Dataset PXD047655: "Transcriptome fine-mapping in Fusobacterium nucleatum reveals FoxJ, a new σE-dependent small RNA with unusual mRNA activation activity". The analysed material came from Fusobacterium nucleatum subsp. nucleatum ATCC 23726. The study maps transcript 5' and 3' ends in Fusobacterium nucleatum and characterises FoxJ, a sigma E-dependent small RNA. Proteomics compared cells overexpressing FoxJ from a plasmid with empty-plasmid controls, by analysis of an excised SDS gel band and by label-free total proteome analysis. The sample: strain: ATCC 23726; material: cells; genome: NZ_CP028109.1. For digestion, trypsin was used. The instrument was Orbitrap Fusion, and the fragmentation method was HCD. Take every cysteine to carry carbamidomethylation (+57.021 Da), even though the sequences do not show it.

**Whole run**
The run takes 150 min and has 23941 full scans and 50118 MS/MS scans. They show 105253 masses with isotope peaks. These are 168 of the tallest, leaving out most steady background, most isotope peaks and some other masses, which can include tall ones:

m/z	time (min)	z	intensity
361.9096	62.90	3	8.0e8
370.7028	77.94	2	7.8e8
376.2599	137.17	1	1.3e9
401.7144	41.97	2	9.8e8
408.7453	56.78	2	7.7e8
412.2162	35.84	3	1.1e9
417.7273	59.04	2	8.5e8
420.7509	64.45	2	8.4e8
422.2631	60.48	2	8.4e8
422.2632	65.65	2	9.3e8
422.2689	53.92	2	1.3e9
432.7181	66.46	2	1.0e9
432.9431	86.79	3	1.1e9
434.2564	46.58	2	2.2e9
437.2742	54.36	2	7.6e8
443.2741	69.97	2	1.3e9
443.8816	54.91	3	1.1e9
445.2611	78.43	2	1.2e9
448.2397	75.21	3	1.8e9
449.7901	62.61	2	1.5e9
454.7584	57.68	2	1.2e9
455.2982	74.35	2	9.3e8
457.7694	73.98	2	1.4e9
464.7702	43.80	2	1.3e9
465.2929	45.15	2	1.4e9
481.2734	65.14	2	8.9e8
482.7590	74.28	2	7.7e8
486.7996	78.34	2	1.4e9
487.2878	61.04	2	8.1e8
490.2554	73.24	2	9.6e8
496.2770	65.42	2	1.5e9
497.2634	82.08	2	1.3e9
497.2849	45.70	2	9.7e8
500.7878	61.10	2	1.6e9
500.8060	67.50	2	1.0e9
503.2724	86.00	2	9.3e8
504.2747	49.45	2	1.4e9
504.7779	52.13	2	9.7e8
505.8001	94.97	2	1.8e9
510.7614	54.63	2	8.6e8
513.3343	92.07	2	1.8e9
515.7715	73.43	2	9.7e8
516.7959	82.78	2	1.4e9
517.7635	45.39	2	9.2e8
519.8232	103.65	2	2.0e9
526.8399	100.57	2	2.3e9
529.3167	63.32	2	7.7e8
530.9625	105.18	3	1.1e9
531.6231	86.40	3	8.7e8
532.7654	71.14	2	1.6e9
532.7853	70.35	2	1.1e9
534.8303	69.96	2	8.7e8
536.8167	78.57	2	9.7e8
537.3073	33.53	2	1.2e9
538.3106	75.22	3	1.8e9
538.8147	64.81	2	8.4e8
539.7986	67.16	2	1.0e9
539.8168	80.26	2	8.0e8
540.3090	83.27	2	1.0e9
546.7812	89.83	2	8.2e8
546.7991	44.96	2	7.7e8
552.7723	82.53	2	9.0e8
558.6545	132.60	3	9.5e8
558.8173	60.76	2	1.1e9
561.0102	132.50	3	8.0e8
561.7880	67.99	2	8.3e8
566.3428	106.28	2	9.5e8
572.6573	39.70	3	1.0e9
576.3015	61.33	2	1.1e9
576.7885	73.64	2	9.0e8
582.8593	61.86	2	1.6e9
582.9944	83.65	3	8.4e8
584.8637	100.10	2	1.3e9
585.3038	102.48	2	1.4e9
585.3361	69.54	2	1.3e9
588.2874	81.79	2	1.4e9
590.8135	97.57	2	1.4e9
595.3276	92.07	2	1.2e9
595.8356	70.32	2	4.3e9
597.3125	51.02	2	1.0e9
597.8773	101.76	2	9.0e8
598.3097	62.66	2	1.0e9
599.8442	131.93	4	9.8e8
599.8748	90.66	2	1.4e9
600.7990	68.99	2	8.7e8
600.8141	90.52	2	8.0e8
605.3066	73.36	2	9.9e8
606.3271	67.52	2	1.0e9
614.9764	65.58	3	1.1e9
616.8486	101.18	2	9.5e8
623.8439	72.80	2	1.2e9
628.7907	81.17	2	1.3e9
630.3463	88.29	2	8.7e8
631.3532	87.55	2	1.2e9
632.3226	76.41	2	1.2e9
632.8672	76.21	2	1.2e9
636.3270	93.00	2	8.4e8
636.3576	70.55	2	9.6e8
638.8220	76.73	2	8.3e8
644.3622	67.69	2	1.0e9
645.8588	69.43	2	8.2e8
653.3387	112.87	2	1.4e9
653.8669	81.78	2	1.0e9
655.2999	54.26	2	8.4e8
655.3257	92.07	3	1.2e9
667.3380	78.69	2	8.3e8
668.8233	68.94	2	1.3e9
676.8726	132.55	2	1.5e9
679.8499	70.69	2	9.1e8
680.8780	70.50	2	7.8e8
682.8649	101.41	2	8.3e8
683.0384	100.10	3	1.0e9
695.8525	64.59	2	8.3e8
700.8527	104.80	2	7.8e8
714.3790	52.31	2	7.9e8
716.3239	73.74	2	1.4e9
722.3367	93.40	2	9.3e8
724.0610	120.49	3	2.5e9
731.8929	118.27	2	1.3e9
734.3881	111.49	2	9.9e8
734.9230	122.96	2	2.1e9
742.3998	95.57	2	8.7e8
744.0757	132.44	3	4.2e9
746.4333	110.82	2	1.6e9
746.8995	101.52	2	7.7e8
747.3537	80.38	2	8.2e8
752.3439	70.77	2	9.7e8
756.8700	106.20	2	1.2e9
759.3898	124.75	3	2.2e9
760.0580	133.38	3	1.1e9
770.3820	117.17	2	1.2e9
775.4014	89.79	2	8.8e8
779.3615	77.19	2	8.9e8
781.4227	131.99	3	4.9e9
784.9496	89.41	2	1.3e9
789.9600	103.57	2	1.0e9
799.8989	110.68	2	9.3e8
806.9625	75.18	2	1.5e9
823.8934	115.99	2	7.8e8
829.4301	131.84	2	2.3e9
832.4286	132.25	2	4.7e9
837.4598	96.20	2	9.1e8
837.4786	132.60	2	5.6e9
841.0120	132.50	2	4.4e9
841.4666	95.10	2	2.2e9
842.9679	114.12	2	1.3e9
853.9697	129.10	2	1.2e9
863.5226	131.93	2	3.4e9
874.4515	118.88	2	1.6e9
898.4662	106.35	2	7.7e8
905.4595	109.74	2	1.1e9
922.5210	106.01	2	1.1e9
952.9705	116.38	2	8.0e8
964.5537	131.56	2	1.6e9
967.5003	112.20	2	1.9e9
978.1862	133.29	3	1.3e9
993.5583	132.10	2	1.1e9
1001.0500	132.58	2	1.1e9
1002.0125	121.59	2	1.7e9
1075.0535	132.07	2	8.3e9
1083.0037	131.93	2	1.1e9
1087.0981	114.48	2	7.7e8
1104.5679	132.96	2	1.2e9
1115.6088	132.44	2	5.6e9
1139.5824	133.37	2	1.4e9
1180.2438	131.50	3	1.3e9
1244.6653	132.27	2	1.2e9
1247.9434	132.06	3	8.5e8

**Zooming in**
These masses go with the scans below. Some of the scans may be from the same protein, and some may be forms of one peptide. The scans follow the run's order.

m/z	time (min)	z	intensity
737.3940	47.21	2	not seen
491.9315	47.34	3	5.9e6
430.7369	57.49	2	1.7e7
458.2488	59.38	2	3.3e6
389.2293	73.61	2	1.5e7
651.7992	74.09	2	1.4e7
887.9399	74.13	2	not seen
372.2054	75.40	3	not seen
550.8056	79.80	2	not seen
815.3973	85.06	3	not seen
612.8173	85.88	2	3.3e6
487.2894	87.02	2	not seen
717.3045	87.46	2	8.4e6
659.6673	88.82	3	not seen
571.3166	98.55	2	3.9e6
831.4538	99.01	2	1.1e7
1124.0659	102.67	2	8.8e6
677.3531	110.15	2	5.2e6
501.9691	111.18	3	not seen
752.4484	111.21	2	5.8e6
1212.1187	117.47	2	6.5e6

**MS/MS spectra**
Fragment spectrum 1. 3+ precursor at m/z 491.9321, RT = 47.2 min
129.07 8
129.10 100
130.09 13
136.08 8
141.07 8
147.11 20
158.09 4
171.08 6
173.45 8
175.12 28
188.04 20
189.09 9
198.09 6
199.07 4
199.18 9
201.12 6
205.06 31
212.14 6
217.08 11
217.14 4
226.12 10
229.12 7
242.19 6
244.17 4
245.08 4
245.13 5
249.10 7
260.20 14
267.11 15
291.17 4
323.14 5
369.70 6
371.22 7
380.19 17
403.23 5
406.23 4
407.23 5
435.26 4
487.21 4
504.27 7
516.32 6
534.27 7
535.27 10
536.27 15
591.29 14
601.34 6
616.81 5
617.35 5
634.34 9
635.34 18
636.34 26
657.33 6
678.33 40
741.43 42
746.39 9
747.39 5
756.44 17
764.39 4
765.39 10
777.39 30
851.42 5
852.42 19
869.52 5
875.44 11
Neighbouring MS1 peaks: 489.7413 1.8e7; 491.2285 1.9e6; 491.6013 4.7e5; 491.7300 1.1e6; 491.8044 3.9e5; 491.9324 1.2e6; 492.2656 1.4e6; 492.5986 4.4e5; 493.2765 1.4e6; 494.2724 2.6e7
Assignments:
129.10: y1-H2O
147.11: y1
130.09: y1-NH3
226.12: b2-H2O
504.27: y4
534.27: b9-H2O(2+)
Candidates, best first:
  KDINIEEKDIEK, 60%
  EHKGEIENIYLK as its M+1 isotope, 15%
  something else, 25%

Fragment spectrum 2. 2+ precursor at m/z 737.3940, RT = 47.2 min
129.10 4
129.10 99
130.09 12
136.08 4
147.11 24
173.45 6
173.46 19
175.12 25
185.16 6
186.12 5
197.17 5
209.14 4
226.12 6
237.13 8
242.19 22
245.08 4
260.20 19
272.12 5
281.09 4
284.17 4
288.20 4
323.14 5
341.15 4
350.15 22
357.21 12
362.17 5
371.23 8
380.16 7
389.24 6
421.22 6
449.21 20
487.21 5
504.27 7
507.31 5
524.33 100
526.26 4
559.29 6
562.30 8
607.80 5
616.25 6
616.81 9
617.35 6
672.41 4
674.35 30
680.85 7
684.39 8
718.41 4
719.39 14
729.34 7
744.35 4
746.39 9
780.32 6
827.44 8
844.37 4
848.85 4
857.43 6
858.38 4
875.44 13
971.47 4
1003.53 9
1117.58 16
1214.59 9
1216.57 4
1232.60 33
Assignments:
129.10: y1-H2O
147.11: y1
242.19: y2-H2O
260.20: y2
1117.58: y9
357.21: b3
130.09: y1-NH3
1214.59: b10
1003.53: y8
371.23: y3-H2O
504.27: y4
226.12: b2-H2O
389.24: y3
559.29: y9(2+)
607.80: b10(2+)
Candidates, best first:
  KDINIEEKDEIK, 65%
  KIDNIEEKDIEK, 5%
  something else, 30%

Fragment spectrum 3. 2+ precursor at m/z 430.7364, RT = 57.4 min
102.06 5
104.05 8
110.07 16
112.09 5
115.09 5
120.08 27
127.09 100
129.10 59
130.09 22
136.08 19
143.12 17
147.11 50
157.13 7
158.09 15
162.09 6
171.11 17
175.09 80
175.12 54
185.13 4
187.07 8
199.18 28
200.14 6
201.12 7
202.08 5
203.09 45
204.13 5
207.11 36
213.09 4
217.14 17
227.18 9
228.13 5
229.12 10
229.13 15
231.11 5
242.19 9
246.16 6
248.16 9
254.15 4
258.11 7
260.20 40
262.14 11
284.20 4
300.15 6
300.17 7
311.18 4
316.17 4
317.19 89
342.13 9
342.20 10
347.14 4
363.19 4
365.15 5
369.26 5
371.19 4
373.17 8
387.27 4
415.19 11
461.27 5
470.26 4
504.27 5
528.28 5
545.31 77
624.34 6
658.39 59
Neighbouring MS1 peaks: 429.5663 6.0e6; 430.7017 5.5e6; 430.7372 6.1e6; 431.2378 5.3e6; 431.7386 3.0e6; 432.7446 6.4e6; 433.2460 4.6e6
Assignments:
317.19: y3
175.09: a2
545.31: y5
658.39: y6
175.12: y1
203.09: b2
199.18: II-CO internal
158.09: y1-NH3
229.13: y2-NH3
415.19: y4-NH3
229.12: ID internal
342.20: IID internal
227.18: II internal
104.05: imm(M)
187.07: DA internal
201.12: ID-CO internal
258.11: DAA internal
300.17: y3-NH3
246.16: y2
300.15: IDA internal
528.28: y5-NH3
112.09: imm(R-NH3)
371.19: IDAA internal
316.17: b3
Candidates, best first:
  AMIIDAAR, 98%

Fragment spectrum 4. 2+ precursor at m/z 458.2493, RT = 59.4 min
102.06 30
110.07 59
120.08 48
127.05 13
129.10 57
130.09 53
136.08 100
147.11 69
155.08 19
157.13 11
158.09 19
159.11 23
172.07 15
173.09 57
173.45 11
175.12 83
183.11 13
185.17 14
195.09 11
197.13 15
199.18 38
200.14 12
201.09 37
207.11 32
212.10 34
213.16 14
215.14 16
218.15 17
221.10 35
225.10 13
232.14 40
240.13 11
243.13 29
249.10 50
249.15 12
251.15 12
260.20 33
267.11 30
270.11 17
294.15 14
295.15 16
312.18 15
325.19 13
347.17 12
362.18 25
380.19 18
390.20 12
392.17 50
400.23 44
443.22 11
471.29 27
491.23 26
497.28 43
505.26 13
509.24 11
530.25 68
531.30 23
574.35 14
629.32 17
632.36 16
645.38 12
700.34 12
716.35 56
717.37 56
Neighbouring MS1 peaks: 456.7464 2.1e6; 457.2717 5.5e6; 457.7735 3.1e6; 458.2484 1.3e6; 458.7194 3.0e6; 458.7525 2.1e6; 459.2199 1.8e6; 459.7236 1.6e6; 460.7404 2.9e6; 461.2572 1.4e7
Assignments:
147.11: y1
110.07: imm(H)
129.10: y1-H2O
130.09: y1-NH3
249.10: b2-H2O
120.08: imm(F)
260.20: y2
102.06: a1
267.11: b2
491.23: b4-H2O
362.18: b3-H2O
380.19: b3
632.36: y5-NH3
390.20: LEF internal
509.24: b4
Candidates, best first:
  EHLEFIK, 99%

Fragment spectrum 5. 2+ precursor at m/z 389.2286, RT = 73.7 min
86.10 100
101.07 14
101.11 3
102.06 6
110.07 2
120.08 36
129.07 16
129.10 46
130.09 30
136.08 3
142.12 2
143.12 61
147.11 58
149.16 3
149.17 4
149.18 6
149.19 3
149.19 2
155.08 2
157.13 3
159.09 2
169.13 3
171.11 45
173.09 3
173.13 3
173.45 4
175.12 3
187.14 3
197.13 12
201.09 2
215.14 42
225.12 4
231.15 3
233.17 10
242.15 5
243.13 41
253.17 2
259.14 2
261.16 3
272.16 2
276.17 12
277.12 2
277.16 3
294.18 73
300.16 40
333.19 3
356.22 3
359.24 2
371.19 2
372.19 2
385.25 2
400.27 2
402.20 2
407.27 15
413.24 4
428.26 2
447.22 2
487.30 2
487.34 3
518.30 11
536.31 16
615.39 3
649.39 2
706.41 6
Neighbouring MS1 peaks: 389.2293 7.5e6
Assignments:
86.10: imm(L/I)
294.18: y2
143.12: GI-CO internal
147.11: y1
129.10: y1-H2O
171.11: GI internal
215.14: IE-CO internal
243.13: IE internal
300.16: GIE internal
120.08: imm(F)
130.09: y1-NH3
536.31: y4
129.07: b2
407.27: y3
101.07: a2
276.17: y2-H2O
518.30: y4-H2O
233.17: IF-CO internal
102.06: imm(E)
706.41: y6
242.15: b3
413.24: GIEI internal
225.12: IE-H2O internal
277.16: y2-NH3
261.16: IF internal
356.22: IEI internal
101.11: imm(K)
649.39: y5
371.19: b4
Candidates, best first:
  AGIEIFK, 99%

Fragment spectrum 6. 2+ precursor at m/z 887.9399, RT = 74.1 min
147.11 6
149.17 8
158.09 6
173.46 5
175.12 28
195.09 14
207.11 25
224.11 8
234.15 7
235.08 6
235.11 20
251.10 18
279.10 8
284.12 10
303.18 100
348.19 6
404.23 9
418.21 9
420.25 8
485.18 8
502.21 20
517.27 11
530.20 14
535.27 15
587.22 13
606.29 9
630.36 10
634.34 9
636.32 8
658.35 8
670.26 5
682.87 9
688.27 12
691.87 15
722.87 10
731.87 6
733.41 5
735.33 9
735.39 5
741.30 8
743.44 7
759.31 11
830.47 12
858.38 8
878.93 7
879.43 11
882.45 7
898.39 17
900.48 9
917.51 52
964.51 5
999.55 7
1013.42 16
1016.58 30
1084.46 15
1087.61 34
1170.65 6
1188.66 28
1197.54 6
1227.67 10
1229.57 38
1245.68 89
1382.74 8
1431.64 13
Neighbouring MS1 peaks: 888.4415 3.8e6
Assignments:
303.18: y3
1245.68: y13
917.51: y9
1087.61: y11
1016.58: y10
1188.66: y12
175.12: y1
502.21: a4
251.10: a2
691.87: y14(2+)
195.09: HG internal
530.20: b4
587.22: b5
688.27: b6
830.47: y8
879.43: precursor-NH3(2+)
759.31: b7
517.27: y5
1227.67: y13-H2O
630.36: y6
900.48: y9-NH3
682.87: y14-H2O(2+)
418.21: y4
741.30: b7-H2O
279.10: b2
1382.74: y14
858.38: b8
999.55: y10-NH3
878.93: precursor-H2O(2+)
743.44: y7
1170.65: y12-H2O
158.09: y1-NH3
670.26: b6-H2O
Candidates, best first:
  DYNHGTAVSSIIVDGAR, 99%

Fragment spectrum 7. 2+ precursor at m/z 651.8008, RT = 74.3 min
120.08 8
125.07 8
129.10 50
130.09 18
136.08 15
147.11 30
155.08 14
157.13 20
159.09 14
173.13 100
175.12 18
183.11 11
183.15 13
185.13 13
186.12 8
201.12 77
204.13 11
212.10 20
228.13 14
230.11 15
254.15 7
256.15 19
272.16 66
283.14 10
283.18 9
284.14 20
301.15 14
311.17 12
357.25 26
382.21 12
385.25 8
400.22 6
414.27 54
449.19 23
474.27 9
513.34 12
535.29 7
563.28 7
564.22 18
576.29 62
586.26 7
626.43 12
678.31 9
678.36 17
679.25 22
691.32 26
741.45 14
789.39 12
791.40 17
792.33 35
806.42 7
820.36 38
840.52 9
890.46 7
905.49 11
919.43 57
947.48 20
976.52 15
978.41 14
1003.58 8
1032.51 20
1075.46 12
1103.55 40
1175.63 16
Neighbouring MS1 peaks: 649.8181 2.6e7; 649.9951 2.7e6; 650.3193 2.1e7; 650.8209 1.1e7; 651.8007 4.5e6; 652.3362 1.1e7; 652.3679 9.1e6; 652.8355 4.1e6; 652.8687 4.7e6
Assignments:
792.33: y7
449.19: y4
679.25: y6
564.22: y5
175.12: y1
228.13: b2
978.41: y8
159.09: imm(W)
1075.46: y9
Candidates, best first:
  LNPWLDDGCGR, 90%
Likely co-fragmented peptide: KGDYVDLVGPIK/2 at m/z 652.37, with y1 147.11, b2 186.12, b3 301.15, y3 357.25, y4 414.27, y5 513.34, b5 563.28, y6 626.43, b6 678.31, y7 741.45, b7 791.40, y8 840.52, b8 890.46, b9 947.48, y9 1003.58, y11 1175.63

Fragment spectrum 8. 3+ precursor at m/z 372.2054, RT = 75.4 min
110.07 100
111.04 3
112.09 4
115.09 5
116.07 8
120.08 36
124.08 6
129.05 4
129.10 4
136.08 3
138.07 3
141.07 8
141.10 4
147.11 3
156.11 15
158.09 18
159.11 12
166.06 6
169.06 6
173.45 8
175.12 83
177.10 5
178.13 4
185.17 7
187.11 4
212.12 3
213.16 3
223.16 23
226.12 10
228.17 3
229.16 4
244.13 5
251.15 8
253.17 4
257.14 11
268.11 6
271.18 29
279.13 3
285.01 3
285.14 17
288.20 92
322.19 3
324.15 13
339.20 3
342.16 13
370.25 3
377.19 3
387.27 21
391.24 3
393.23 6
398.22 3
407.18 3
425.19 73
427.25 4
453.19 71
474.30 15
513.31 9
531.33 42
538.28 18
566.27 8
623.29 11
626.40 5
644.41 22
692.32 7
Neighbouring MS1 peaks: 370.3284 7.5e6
Assignments:
110.07: imm(H)
288.20: y2
175.12: y1
453.19: b4-H2O
531.33: y5
120.08: imm(F)
271.18: y2-NH3
223.16: HI-CO internal
644.41: y6
387.27: y3
158.09: y1-NH3
285.14: FH internal
474.30: y4
342.16: GFH internal
159.11: SV-CO internal
623.29: b6-H2O
257.14: FH-CO internal
226.12: GSV-H2O internal
513.31: y5-H2O
251.15: HI internal
566.27: b5-H2O
185.17: VL-CO internal
169.06: b2-H2O
626.40: y6-H2O
244.13: GSV internal
112.09: imm(R-NH3)
187.11: SV internal
213.16: VL internal
391.24: y7(2+)
370.25: y3-NH3
398.22: FHI internal
Candidates, best first:
  EGFHIGSVLR, 99%

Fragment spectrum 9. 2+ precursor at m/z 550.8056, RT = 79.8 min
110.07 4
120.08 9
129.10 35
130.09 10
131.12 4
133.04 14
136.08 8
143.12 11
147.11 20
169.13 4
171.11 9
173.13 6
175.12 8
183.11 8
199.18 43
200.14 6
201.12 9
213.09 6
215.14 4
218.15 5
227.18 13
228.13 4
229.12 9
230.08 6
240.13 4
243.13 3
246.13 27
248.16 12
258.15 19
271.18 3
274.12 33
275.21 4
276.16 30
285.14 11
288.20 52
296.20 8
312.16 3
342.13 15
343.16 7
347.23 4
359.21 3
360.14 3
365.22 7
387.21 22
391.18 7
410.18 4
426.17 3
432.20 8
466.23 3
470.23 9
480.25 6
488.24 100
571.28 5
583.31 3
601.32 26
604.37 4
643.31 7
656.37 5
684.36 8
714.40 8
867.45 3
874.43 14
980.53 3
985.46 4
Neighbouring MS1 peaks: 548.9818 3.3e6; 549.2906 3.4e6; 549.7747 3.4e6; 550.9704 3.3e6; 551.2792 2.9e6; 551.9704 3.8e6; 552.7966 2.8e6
Assignments:
488.24: y4
199.18: a2
129.10: y1-H2O
274.12: LC internal
276.16: y2
246.13: LC-CO internal
601.32: y5
387.21: b3
147.11: y1
258.15: y2-H2O
342.13: PDE internal
133.04: imm(C(cam))
874.43: y7
227.18: b2
130.09: y1-NH3
470.23: y4-H2O
714.40: y6
391.18: y3
213.09: PD internal
359.21: a3
583.31: y5-H2O
Candidates, best first:
  ILCIIPDEK, 99%

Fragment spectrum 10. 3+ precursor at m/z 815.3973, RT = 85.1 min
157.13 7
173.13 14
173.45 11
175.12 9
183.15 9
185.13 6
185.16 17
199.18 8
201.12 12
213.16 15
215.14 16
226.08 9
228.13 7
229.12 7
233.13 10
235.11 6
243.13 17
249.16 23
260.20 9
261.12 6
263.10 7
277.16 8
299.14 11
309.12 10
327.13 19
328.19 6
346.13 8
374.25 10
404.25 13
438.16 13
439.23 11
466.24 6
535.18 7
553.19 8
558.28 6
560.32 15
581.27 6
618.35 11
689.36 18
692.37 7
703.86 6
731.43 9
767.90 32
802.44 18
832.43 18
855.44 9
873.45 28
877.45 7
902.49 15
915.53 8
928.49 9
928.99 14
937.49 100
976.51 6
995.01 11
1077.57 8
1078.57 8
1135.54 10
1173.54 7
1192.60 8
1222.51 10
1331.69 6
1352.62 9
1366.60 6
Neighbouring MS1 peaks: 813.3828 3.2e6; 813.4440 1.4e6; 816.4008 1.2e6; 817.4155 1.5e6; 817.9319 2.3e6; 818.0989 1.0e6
Assignments:
937.49: y16(2+)
767.90: y13(2+)
249.16: YL-CO internal
327.13: b3
802.44: y7
689.36: y6
832.43: y14(2+)
243.13: LE internal
215.14: LE-CO internal
560.32: y5
928.99: y16-NH3(2+)
438.16: b4-H2O
299.14: a3
995.01: y17(2+)
309.12: b3-H2O
374.25: y3
226.08: b2
928.49: y16-H2O(2+)
915.53: y8
277.16: YL internal
553.19: b5-H2O
346.13: TED internal
Candidates, best first:
  (-17.03)-QNTEDPLEGERNYLLEGEARK, 99%

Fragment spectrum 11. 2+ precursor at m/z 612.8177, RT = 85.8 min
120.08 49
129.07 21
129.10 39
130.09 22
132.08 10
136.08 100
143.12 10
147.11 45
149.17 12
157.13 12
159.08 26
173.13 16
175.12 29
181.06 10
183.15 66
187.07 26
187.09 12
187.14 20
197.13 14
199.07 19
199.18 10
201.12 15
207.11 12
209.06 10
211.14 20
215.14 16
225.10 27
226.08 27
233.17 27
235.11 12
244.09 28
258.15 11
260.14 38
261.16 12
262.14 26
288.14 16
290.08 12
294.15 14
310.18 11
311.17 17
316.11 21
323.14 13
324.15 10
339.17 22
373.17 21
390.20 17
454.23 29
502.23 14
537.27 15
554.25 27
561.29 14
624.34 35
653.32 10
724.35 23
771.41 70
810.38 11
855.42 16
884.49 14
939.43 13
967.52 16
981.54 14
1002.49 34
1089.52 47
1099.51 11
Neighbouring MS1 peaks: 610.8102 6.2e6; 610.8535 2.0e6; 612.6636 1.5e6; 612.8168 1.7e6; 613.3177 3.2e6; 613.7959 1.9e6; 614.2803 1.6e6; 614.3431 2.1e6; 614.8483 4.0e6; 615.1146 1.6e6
Assignments:
136.08: imm(Y)
771.41: b7
120.08: imm(F)
147.11: y1
129.10: y1-H2O
624.34: y6
454.23: b4
244.09: b2
226.08: b2-H2O
130.09: y1-NH3
981.54: y9
884.49: y8
323.14: b3-H2O
258.15: IGS internal
310.18: y2
Candidates, best first:
  ENPIFGIGSYK, 99%

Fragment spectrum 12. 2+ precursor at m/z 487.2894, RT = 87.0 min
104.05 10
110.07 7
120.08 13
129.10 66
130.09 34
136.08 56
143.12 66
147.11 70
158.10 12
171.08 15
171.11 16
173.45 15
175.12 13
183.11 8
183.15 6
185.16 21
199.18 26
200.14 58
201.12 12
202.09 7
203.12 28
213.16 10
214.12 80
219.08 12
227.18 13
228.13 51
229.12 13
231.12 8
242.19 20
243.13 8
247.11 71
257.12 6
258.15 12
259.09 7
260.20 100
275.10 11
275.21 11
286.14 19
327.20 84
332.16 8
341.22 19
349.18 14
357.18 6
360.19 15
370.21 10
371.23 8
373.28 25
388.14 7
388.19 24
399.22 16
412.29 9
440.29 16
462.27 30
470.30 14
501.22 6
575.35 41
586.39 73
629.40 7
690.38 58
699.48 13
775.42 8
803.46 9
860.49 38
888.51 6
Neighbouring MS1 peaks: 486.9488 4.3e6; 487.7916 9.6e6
Assignments:
143.12: a2
690.38: y6
575.35: y5
860.49: y8
462.27: y4
399.22: b4
171.11: b2
349.18: y3
175.12: y1
803.46: y7
371.23: a4
332.16: y3-NH3
Candidates, best first:
  LGIDILSSR, 99%

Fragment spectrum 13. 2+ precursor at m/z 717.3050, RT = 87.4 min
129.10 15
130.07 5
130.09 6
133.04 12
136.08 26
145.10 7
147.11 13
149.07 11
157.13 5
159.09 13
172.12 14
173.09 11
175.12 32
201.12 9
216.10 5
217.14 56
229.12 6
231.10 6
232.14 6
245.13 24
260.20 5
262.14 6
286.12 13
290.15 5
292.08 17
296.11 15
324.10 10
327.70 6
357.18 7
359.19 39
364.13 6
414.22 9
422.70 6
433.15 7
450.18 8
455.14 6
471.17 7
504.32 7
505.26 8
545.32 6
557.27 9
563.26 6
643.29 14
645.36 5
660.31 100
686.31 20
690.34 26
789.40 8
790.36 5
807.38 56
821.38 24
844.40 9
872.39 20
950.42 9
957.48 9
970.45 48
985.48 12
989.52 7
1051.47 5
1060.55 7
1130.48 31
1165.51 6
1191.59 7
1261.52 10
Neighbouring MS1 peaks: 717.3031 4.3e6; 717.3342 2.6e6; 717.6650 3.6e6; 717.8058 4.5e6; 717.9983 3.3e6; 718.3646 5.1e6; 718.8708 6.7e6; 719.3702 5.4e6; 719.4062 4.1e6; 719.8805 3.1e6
Assignments:
660.31: y5
807.38: y6
970.45: y7
175.12: y1
1130.48: y8
136.08: imm(Y)
292.08: MC internal
296.11: CY-CO internal
643.29: y5-NH3
286.12: b3-H2O
133.04: imm(C(cam))
173.09: b2
324.10: CY internal
1261.52: y9
450.18: y3
433.15: y3-NH3
145.10: a2
471.17: CYF internal
563.26: y4
455.14: MCY internal
790.36: y6-NH3
290.15: y2
Candidates, best first:
  ATMCYFPLCDR, 99%
Likely co-fragmented peptide: LGRDDEWLNTEMGQCLGR/3 at m/z 717.33, with y2 232.14, y4 505.26, b5 557.27, b6 686.31, y6 690.34, y7 821.38, b7 872.39, y8 950.42, b8 985.48, y9 1051.47, y10 1165.51

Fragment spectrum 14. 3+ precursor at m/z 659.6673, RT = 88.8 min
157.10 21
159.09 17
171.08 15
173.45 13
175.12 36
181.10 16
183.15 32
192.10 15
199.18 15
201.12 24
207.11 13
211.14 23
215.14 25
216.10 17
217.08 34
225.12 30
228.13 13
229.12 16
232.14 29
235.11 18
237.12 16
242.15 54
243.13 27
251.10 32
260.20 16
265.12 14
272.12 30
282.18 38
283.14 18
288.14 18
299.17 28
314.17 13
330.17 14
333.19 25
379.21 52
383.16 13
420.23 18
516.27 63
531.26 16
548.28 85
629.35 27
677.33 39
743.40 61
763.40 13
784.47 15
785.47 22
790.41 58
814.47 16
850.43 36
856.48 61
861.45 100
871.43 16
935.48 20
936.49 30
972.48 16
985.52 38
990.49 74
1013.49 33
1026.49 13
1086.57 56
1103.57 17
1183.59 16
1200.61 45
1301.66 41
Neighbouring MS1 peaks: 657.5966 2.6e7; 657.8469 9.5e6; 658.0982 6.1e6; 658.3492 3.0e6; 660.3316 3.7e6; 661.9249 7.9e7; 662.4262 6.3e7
Assignments:
516.27: y4
743.40: y6
856.48: y7
1086.57: y9
242.15: b2
379.21: y3
1200.61: y10
1301.66: y11
985.52: y8
175.12: y1
225.12: b2-NH3
272.12: GVD internal
232.14: y2
299.17: b3
629.35: y5
1183.59: y10-NH3
Candidates, best first:
  LQGVDYTNTELNLHFGR, 99%

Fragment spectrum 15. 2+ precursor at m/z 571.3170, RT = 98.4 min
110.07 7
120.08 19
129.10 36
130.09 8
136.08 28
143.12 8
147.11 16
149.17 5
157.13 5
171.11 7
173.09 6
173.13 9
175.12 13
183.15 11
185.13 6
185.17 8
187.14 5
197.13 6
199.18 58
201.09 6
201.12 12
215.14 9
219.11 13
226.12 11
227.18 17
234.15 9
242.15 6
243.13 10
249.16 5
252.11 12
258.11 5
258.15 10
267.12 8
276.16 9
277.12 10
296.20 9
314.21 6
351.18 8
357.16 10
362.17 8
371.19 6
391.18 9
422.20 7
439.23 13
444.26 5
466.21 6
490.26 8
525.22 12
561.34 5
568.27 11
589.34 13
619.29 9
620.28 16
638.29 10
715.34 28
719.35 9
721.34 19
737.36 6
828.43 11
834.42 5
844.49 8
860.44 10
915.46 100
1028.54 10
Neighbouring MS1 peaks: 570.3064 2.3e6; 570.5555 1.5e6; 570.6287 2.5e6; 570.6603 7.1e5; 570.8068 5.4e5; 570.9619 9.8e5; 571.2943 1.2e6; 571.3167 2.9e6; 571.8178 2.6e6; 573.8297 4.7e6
Assignments:
915.46: y7
199.18: a2
136.08: imm(Y)
715.34: y5
120.08: imm(F)
227.18: b2
175.12: y1
439.23: y3
201.12: IS internal
568.27: y4
828.43: y6
1028.54: y8
277.12: FE internal
296.20: b3-H2O
173.13: IS-CO internal
422.20: y3-NH3
314.21: b3
Candidates, best first:
  IISLFEYTR, 99%
Likely co-fragmented peptide: GGHVDATVLGALEVDEK/3 at m/z 570.63, with y1 147.11, b3 252.11, y2 276.16, b4 351.18, y3 391.18, b5 466.21, y5 619.29, b7 638.29, b8 737.36, y8 860.44

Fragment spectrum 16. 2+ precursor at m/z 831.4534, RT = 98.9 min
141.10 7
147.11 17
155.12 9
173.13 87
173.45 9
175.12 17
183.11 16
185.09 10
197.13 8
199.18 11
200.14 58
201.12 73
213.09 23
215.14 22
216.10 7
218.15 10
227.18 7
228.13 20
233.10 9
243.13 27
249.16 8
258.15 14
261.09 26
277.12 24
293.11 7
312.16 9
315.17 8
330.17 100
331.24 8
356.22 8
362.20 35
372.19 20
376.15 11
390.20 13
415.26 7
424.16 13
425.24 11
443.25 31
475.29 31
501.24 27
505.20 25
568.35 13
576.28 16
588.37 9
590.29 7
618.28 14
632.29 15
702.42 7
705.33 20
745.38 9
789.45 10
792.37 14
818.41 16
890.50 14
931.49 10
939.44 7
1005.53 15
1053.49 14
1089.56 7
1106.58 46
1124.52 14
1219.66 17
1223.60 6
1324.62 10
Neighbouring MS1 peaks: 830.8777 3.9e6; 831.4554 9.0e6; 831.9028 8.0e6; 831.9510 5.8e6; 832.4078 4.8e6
Assignments:
330.17: b3
173.13: a2
201.12: b2
1106.58: y10
362.20: y3
443.25: b4
475.29: y4
243.13: IE internal
215.14: IT internal
147.11: y1
1219.66: y11
183.11: b2-H2O
1005.53: y9
890.50: y8
258.15: y2-NH3
199.18: LI-CO internal
425.24: b4-H2O
789.45: y7
312.16: b3-H2O
588.37: y5
197.13: IT-H2O internal
356.22: IEL internal
315.17: SNI internal
227.18: LI internal
702.42: y6
415.26: a4
216.10: SQ internal
Candidates, best first:
  SIELITDTSNILSQK, 99%
Likely co-fragmented peptide: NLPDYEIIEWNEK/2 at m/z 831.90, with b2 228.13, y3 390.20, y4 576.28, y5 705.33, y6 818.41, y7 931.49, y9 1223.60

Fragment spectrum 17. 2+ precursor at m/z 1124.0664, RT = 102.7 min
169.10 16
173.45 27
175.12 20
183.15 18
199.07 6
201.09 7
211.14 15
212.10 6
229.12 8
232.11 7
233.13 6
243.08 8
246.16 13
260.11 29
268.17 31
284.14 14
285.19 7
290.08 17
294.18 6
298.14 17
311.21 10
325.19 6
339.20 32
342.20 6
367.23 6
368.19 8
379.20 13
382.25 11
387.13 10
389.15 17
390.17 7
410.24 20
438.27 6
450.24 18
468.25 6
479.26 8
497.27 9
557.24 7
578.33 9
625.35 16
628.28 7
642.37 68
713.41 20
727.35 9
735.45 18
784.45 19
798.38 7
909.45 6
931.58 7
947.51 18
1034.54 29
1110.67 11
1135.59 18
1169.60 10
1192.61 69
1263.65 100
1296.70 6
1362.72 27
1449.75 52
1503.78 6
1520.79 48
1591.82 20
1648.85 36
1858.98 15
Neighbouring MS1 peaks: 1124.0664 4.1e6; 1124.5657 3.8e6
Assignments:
1263.65: y12
1192.61: y11
642.37: y5
1449.75: y14
1520.79: y15
1648.85: y17
339.20: PLGA internal
268.17: PLG internal
260.11: b2
1034.54: y9
1362.72: y13
175.12: y1
410.24: PLGAA internal
713.41: y6
1591.82: y16
784.45: y7
183.15: PL-CO internal
1135.59: y10
947.51: y8
290.08: CE internal
389.15: b3
169.10: AP internal
625.35: y5-NH3
1858.98: y19
211.14: PL internal
284.14: PW internal
246.16: y2
387.13: CEP internal
497.27: PLGAAS internal
727.35: b7
232.11: a2
798.38: b8
Candidates, best first:
  VCEPLGAASVAGTSYAAPWIAR, 99%

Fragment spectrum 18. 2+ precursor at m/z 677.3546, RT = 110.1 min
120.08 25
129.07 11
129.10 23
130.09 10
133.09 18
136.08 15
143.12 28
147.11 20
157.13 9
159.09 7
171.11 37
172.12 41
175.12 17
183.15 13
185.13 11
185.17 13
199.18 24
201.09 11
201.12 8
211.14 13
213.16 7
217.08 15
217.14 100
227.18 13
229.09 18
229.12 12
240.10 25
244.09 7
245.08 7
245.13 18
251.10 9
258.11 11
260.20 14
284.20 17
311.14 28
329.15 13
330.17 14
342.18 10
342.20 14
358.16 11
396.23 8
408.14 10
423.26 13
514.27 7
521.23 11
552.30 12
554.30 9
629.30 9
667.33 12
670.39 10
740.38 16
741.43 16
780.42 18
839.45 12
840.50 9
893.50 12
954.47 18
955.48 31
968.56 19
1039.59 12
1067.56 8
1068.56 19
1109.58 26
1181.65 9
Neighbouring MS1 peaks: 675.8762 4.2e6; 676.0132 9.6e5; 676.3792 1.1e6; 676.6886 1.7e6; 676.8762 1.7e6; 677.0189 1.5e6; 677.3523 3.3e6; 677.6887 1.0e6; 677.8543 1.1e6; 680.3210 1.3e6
Assignments:
217.14: a2
1109.58: y9
129.10: y1-H2O
147.11: y1
780.42: y6
245.13: b2
136.08: imm(Y)
342.20: ILD internal
330.17: LSE internal
260.20: y2
423.26: y3
667.33: y5
893.50: y7
552.30: y4
358.16: LDE internal
521.23: LDEY internal
408.14: DEY internal
130.09: y1-NH3
Candidates, best first:
  MLSEILDEYIK, 99%
Likely co-fragmented peptide: AVLLDVSAIMYR/2 at m/z 675.88, with b2 171.11, y1 175.12, b3 284.20, y6 740.38, y7 839.45, y8 954.47, y9 1067.56

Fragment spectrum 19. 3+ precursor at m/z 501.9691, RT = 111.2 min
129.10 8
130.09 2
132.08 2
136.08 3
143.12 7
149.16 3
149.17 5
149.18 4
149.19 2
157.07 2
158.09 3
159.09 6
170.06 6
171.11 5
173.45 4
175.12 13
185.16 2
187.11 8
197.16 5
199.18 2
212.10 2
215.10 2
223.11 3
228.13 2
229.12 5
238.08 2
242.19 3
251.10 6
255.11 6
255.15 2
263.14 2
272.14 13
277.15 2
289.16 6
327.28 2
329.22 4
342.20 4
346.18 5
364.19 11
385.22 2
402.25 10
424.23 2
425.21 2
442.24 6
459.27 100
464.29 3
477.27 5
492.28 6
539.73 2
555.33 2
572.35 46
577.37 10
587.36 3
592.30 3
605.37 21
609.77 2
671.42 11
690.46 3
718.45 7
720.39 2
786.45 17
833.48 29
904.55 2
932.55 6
Assignments:
459.27: y4
572.35: y5
833.48: b7
605.37: b5
786.45: y7
272.14: y2-NH3
175.12: y1
671.42: y6
364.19: LSY internal
402.25: y3
577.37: a5
187.11: DV-CO internal
143.12: LG-CO internal
718.45: b6
492.28: b4
442.24: y4-NH3
932.55: b8
251.10: SY internal
289.16: y2
229.12: ID internal
171.11: LG internal
346.18: LSY-H2O internal
477.27: LSYL internal
329.22: b3
342.20: LID internal
464.29: a4
136.08: imm(Y)
587.36: b5-H2O
242.19: b2
223.11: SY-CO internal
158.09: y1-NH3
690.46: a6
215.10: DV internal
555.33: y5-NH3
904.55: a8
277.15: YL internal
385.22: y3-NH3
228.13: LN internal
Candidates, best first:
  KLSYLIDVLGLNR, 99%

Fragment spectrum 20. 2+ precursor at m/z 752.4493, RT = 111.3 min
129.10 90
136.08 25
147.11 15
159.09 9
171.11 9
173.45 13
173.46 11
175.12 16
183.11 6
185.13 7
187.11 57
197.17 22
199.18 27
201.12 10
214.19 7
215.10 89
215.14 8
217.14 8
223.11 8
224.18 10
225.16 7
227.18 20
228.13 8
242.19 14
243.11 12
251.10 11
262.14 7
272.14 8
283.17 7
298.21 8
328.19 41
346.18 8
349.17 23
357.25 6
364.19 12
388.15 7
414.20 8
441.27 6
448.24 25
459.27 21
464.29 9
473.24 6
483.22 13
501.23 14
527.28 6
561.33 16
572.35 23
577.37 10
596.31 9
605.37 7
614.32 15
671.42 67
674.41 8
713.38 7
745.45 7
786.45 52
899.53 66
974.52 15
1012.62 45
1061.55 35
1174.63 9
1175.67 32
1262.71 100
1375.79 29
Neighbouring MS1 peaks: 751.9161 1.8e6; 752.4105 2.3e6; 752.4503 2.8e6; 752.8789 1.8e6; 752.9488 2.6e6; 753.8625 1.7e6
The same neutral mass as scan 19, at another charge and at about the same time. The peaks in common include that scan's b2, b5, y1, y4, y5, y6 and y7.
Assignments:
1262.71: y11
215.10: DV internal
671.42: y6
899.53: y8
187.11: DV-CO internal
786.45: y7
1012.62: y9
328.19: IDV internal
1175.67: y10
1375.79: y12
199.18: LI-CO internal
136.08: imm(Y)
572.35: y5
459.27: y4
227.18: LI internal
175.12: y1
242.19: b2
364.19: LSY internal
251.10: SY internal
577.37: a5
201.12: LS internal
224.18: b2-H2O
171.11: LG internal
346.18: LSY-H2O internal
228.13: LN internal
272.14: y2-NH3
223.11: SY-CO internal
214.19: a2
225.16: b2-NH3
605.37: b5
183.11: LS-H2O internal
441.27: LIDV internal
Candidates, best first:
  KLSYLIDVLGLNR, 99%

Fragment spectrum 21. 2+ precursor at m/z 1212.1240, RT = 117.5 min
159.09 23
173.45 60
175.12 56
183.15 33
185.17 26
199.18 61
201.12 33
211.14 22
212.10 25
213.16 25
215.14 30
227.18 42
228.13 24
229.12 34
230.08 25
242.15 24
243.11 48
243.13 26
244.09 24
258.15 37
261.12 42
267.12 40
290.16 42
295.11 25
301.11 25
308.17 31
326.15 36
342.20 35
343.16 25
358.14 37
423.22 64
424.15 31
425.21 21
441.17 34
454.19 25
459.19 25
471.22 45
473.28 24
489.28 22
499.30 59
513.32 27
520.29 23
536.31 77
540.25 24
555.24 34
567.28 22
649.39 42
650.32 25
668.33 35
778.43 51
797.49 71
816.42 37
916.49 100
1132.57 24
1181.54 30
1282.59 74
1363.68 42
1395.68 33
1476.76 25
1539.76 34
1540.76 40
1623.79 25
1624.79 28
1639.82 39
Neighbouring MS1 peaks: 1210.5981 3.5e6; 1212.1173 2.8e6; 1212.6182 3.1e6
Assignments:
536.31: y4
423.22: y3
199.18: a2
778.43: y6
471.22: LDNQ internal
649.39: y5
1363.68: y11
227.18: b2
1639.82: y13
358.14: DNQ internal
258.15: y2-H2O
668.33: b6-NH3
342.20: b3
1476.76: y12
343.16: LDN internal
459.19: DNQT internal
567.28: b5-NH3
Candidates, best first:
  ILDNQTVYLDENQVEILFEK, 90%
Likely co-fragmented peptide: LIDGETGIDLITSYDTTDQPVR/2 at m/z 1211.60, with y1 175.12, y4 499.30, y7 816.42, y10 1181.54, y11 1282.59, y12 1395.68, y14 1623.79

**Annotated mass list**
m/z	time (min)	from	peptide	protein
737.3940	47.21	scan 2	KDINIEEKDEIK (uncertain)	-
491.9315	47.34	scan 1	KDINIEEKDIEK (uncertain)	a variant or close relative of Transcriptional regulator, TetR family (D5REW0), if the peptide is right
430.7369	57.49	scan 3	AMIIDAAR	Peptidase S8/S53 domain-containing protein (D5RFJ8)
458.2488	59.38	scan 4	EHLEFIK	Transcriptional regulator, TetR family (D5REW0)
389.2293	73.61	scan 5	AGIEIFK	waaL
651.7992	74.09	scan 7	LNPWLDDGCGR	Peptidase S8/S53 domain-containing protein (D5RFJ8)
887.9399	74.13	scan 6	DYNHGTAVSSIIVDGAR	Peptidase S8/S53 domain-containing protein (D5RFJ8)
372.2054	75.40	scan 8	EGFHIGSVLR	Glycosyltransferase, group 1 family protein (D5RBW7)
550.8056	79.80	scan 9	ILCIIPDEK	Glycosyltransferase, group 1 family protein (D5RBW7)
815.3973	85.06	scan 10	(-17.03)-QNTEDPLEGERNYLLEGEARK	Peptidase S8/S53 domain-containing protein (D5RFJ8)
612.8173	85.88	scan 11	ENPIFGIGSYK	waaL
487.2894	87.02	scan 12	LGIDILSSR	Peptidase S8/S53 domain-containing protein (D5RFJ8)
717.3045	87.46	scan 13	ATMCYFPLCDR	Peptidase S8/S53 domain-containing protein (D5RFJ8)
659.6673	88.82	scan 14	LQGVDYTNTELNLHFGR	Peptidase S8/S53 domain-containing protein (D5RFJ8)
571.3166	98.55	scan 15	IISLFEYTR	Glycosyltransferase, group 1 family protein (D5RBW7)
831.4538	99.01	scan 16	SIELITDTSNILSQK	Peptidase S8/S53 domain-containing protein (D5RFJ8)
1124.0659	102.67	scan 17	VCEPLGAASVAGTSYAAPWIAR	Peptidase S8/S53 domain-containing protein (D5RFJ8)
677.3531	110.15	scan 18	MLSEILDEYIK	Transcriptional regulator, TetR family (D5REW0)
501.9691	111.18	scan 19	KLSYLIDVLGLNR	Peptidase S8/S53 domain-containing protein (D5RFJ8)
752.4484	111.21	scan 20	KLSYLIDVLGLNR	Peptidase S8/S53 domain-containing protein (D5RFJ8)
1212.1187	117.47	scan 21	ILDNQTVYLDENQVEILFEK	Peptidase S8/S53 domain-containing protein (D5RFJ8)

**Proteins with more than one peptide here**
- Scans 3, 6, 7, 10, 12, 13, 14, 16, 17, 19, 20 and 21: 11 peptides of Peptidase S8/S53 domain-containing protein (HMPREF0397_1983, D5RFJ8). These scans cover residues 116-130, 204-232, 305-332, 468-502, 507-514, 581-608 and 623-643 of its 744 residues.
- Scans 4 and 18: 2 peptides of Transcriptional regulator, TetR family (HMPREF0397_1745, D5REW0). These scans cover residues 53-63 and 197-203 of its 211 residues. Scan 1 may belong here too.
- Scans 5 and 11: 2 peptides of O-antigen polymerase (waaL, D5RBG7). These scans cover residues 262-279 of its 397 residues.
- Scans 8, 9 and 15: 3 peptides of Glycosyltransferase, group 1 family protein (HMPREF0397_0702, D5RBW7). These scans cover residues 37-45, 246-254 and 288-297 of its 473 residues.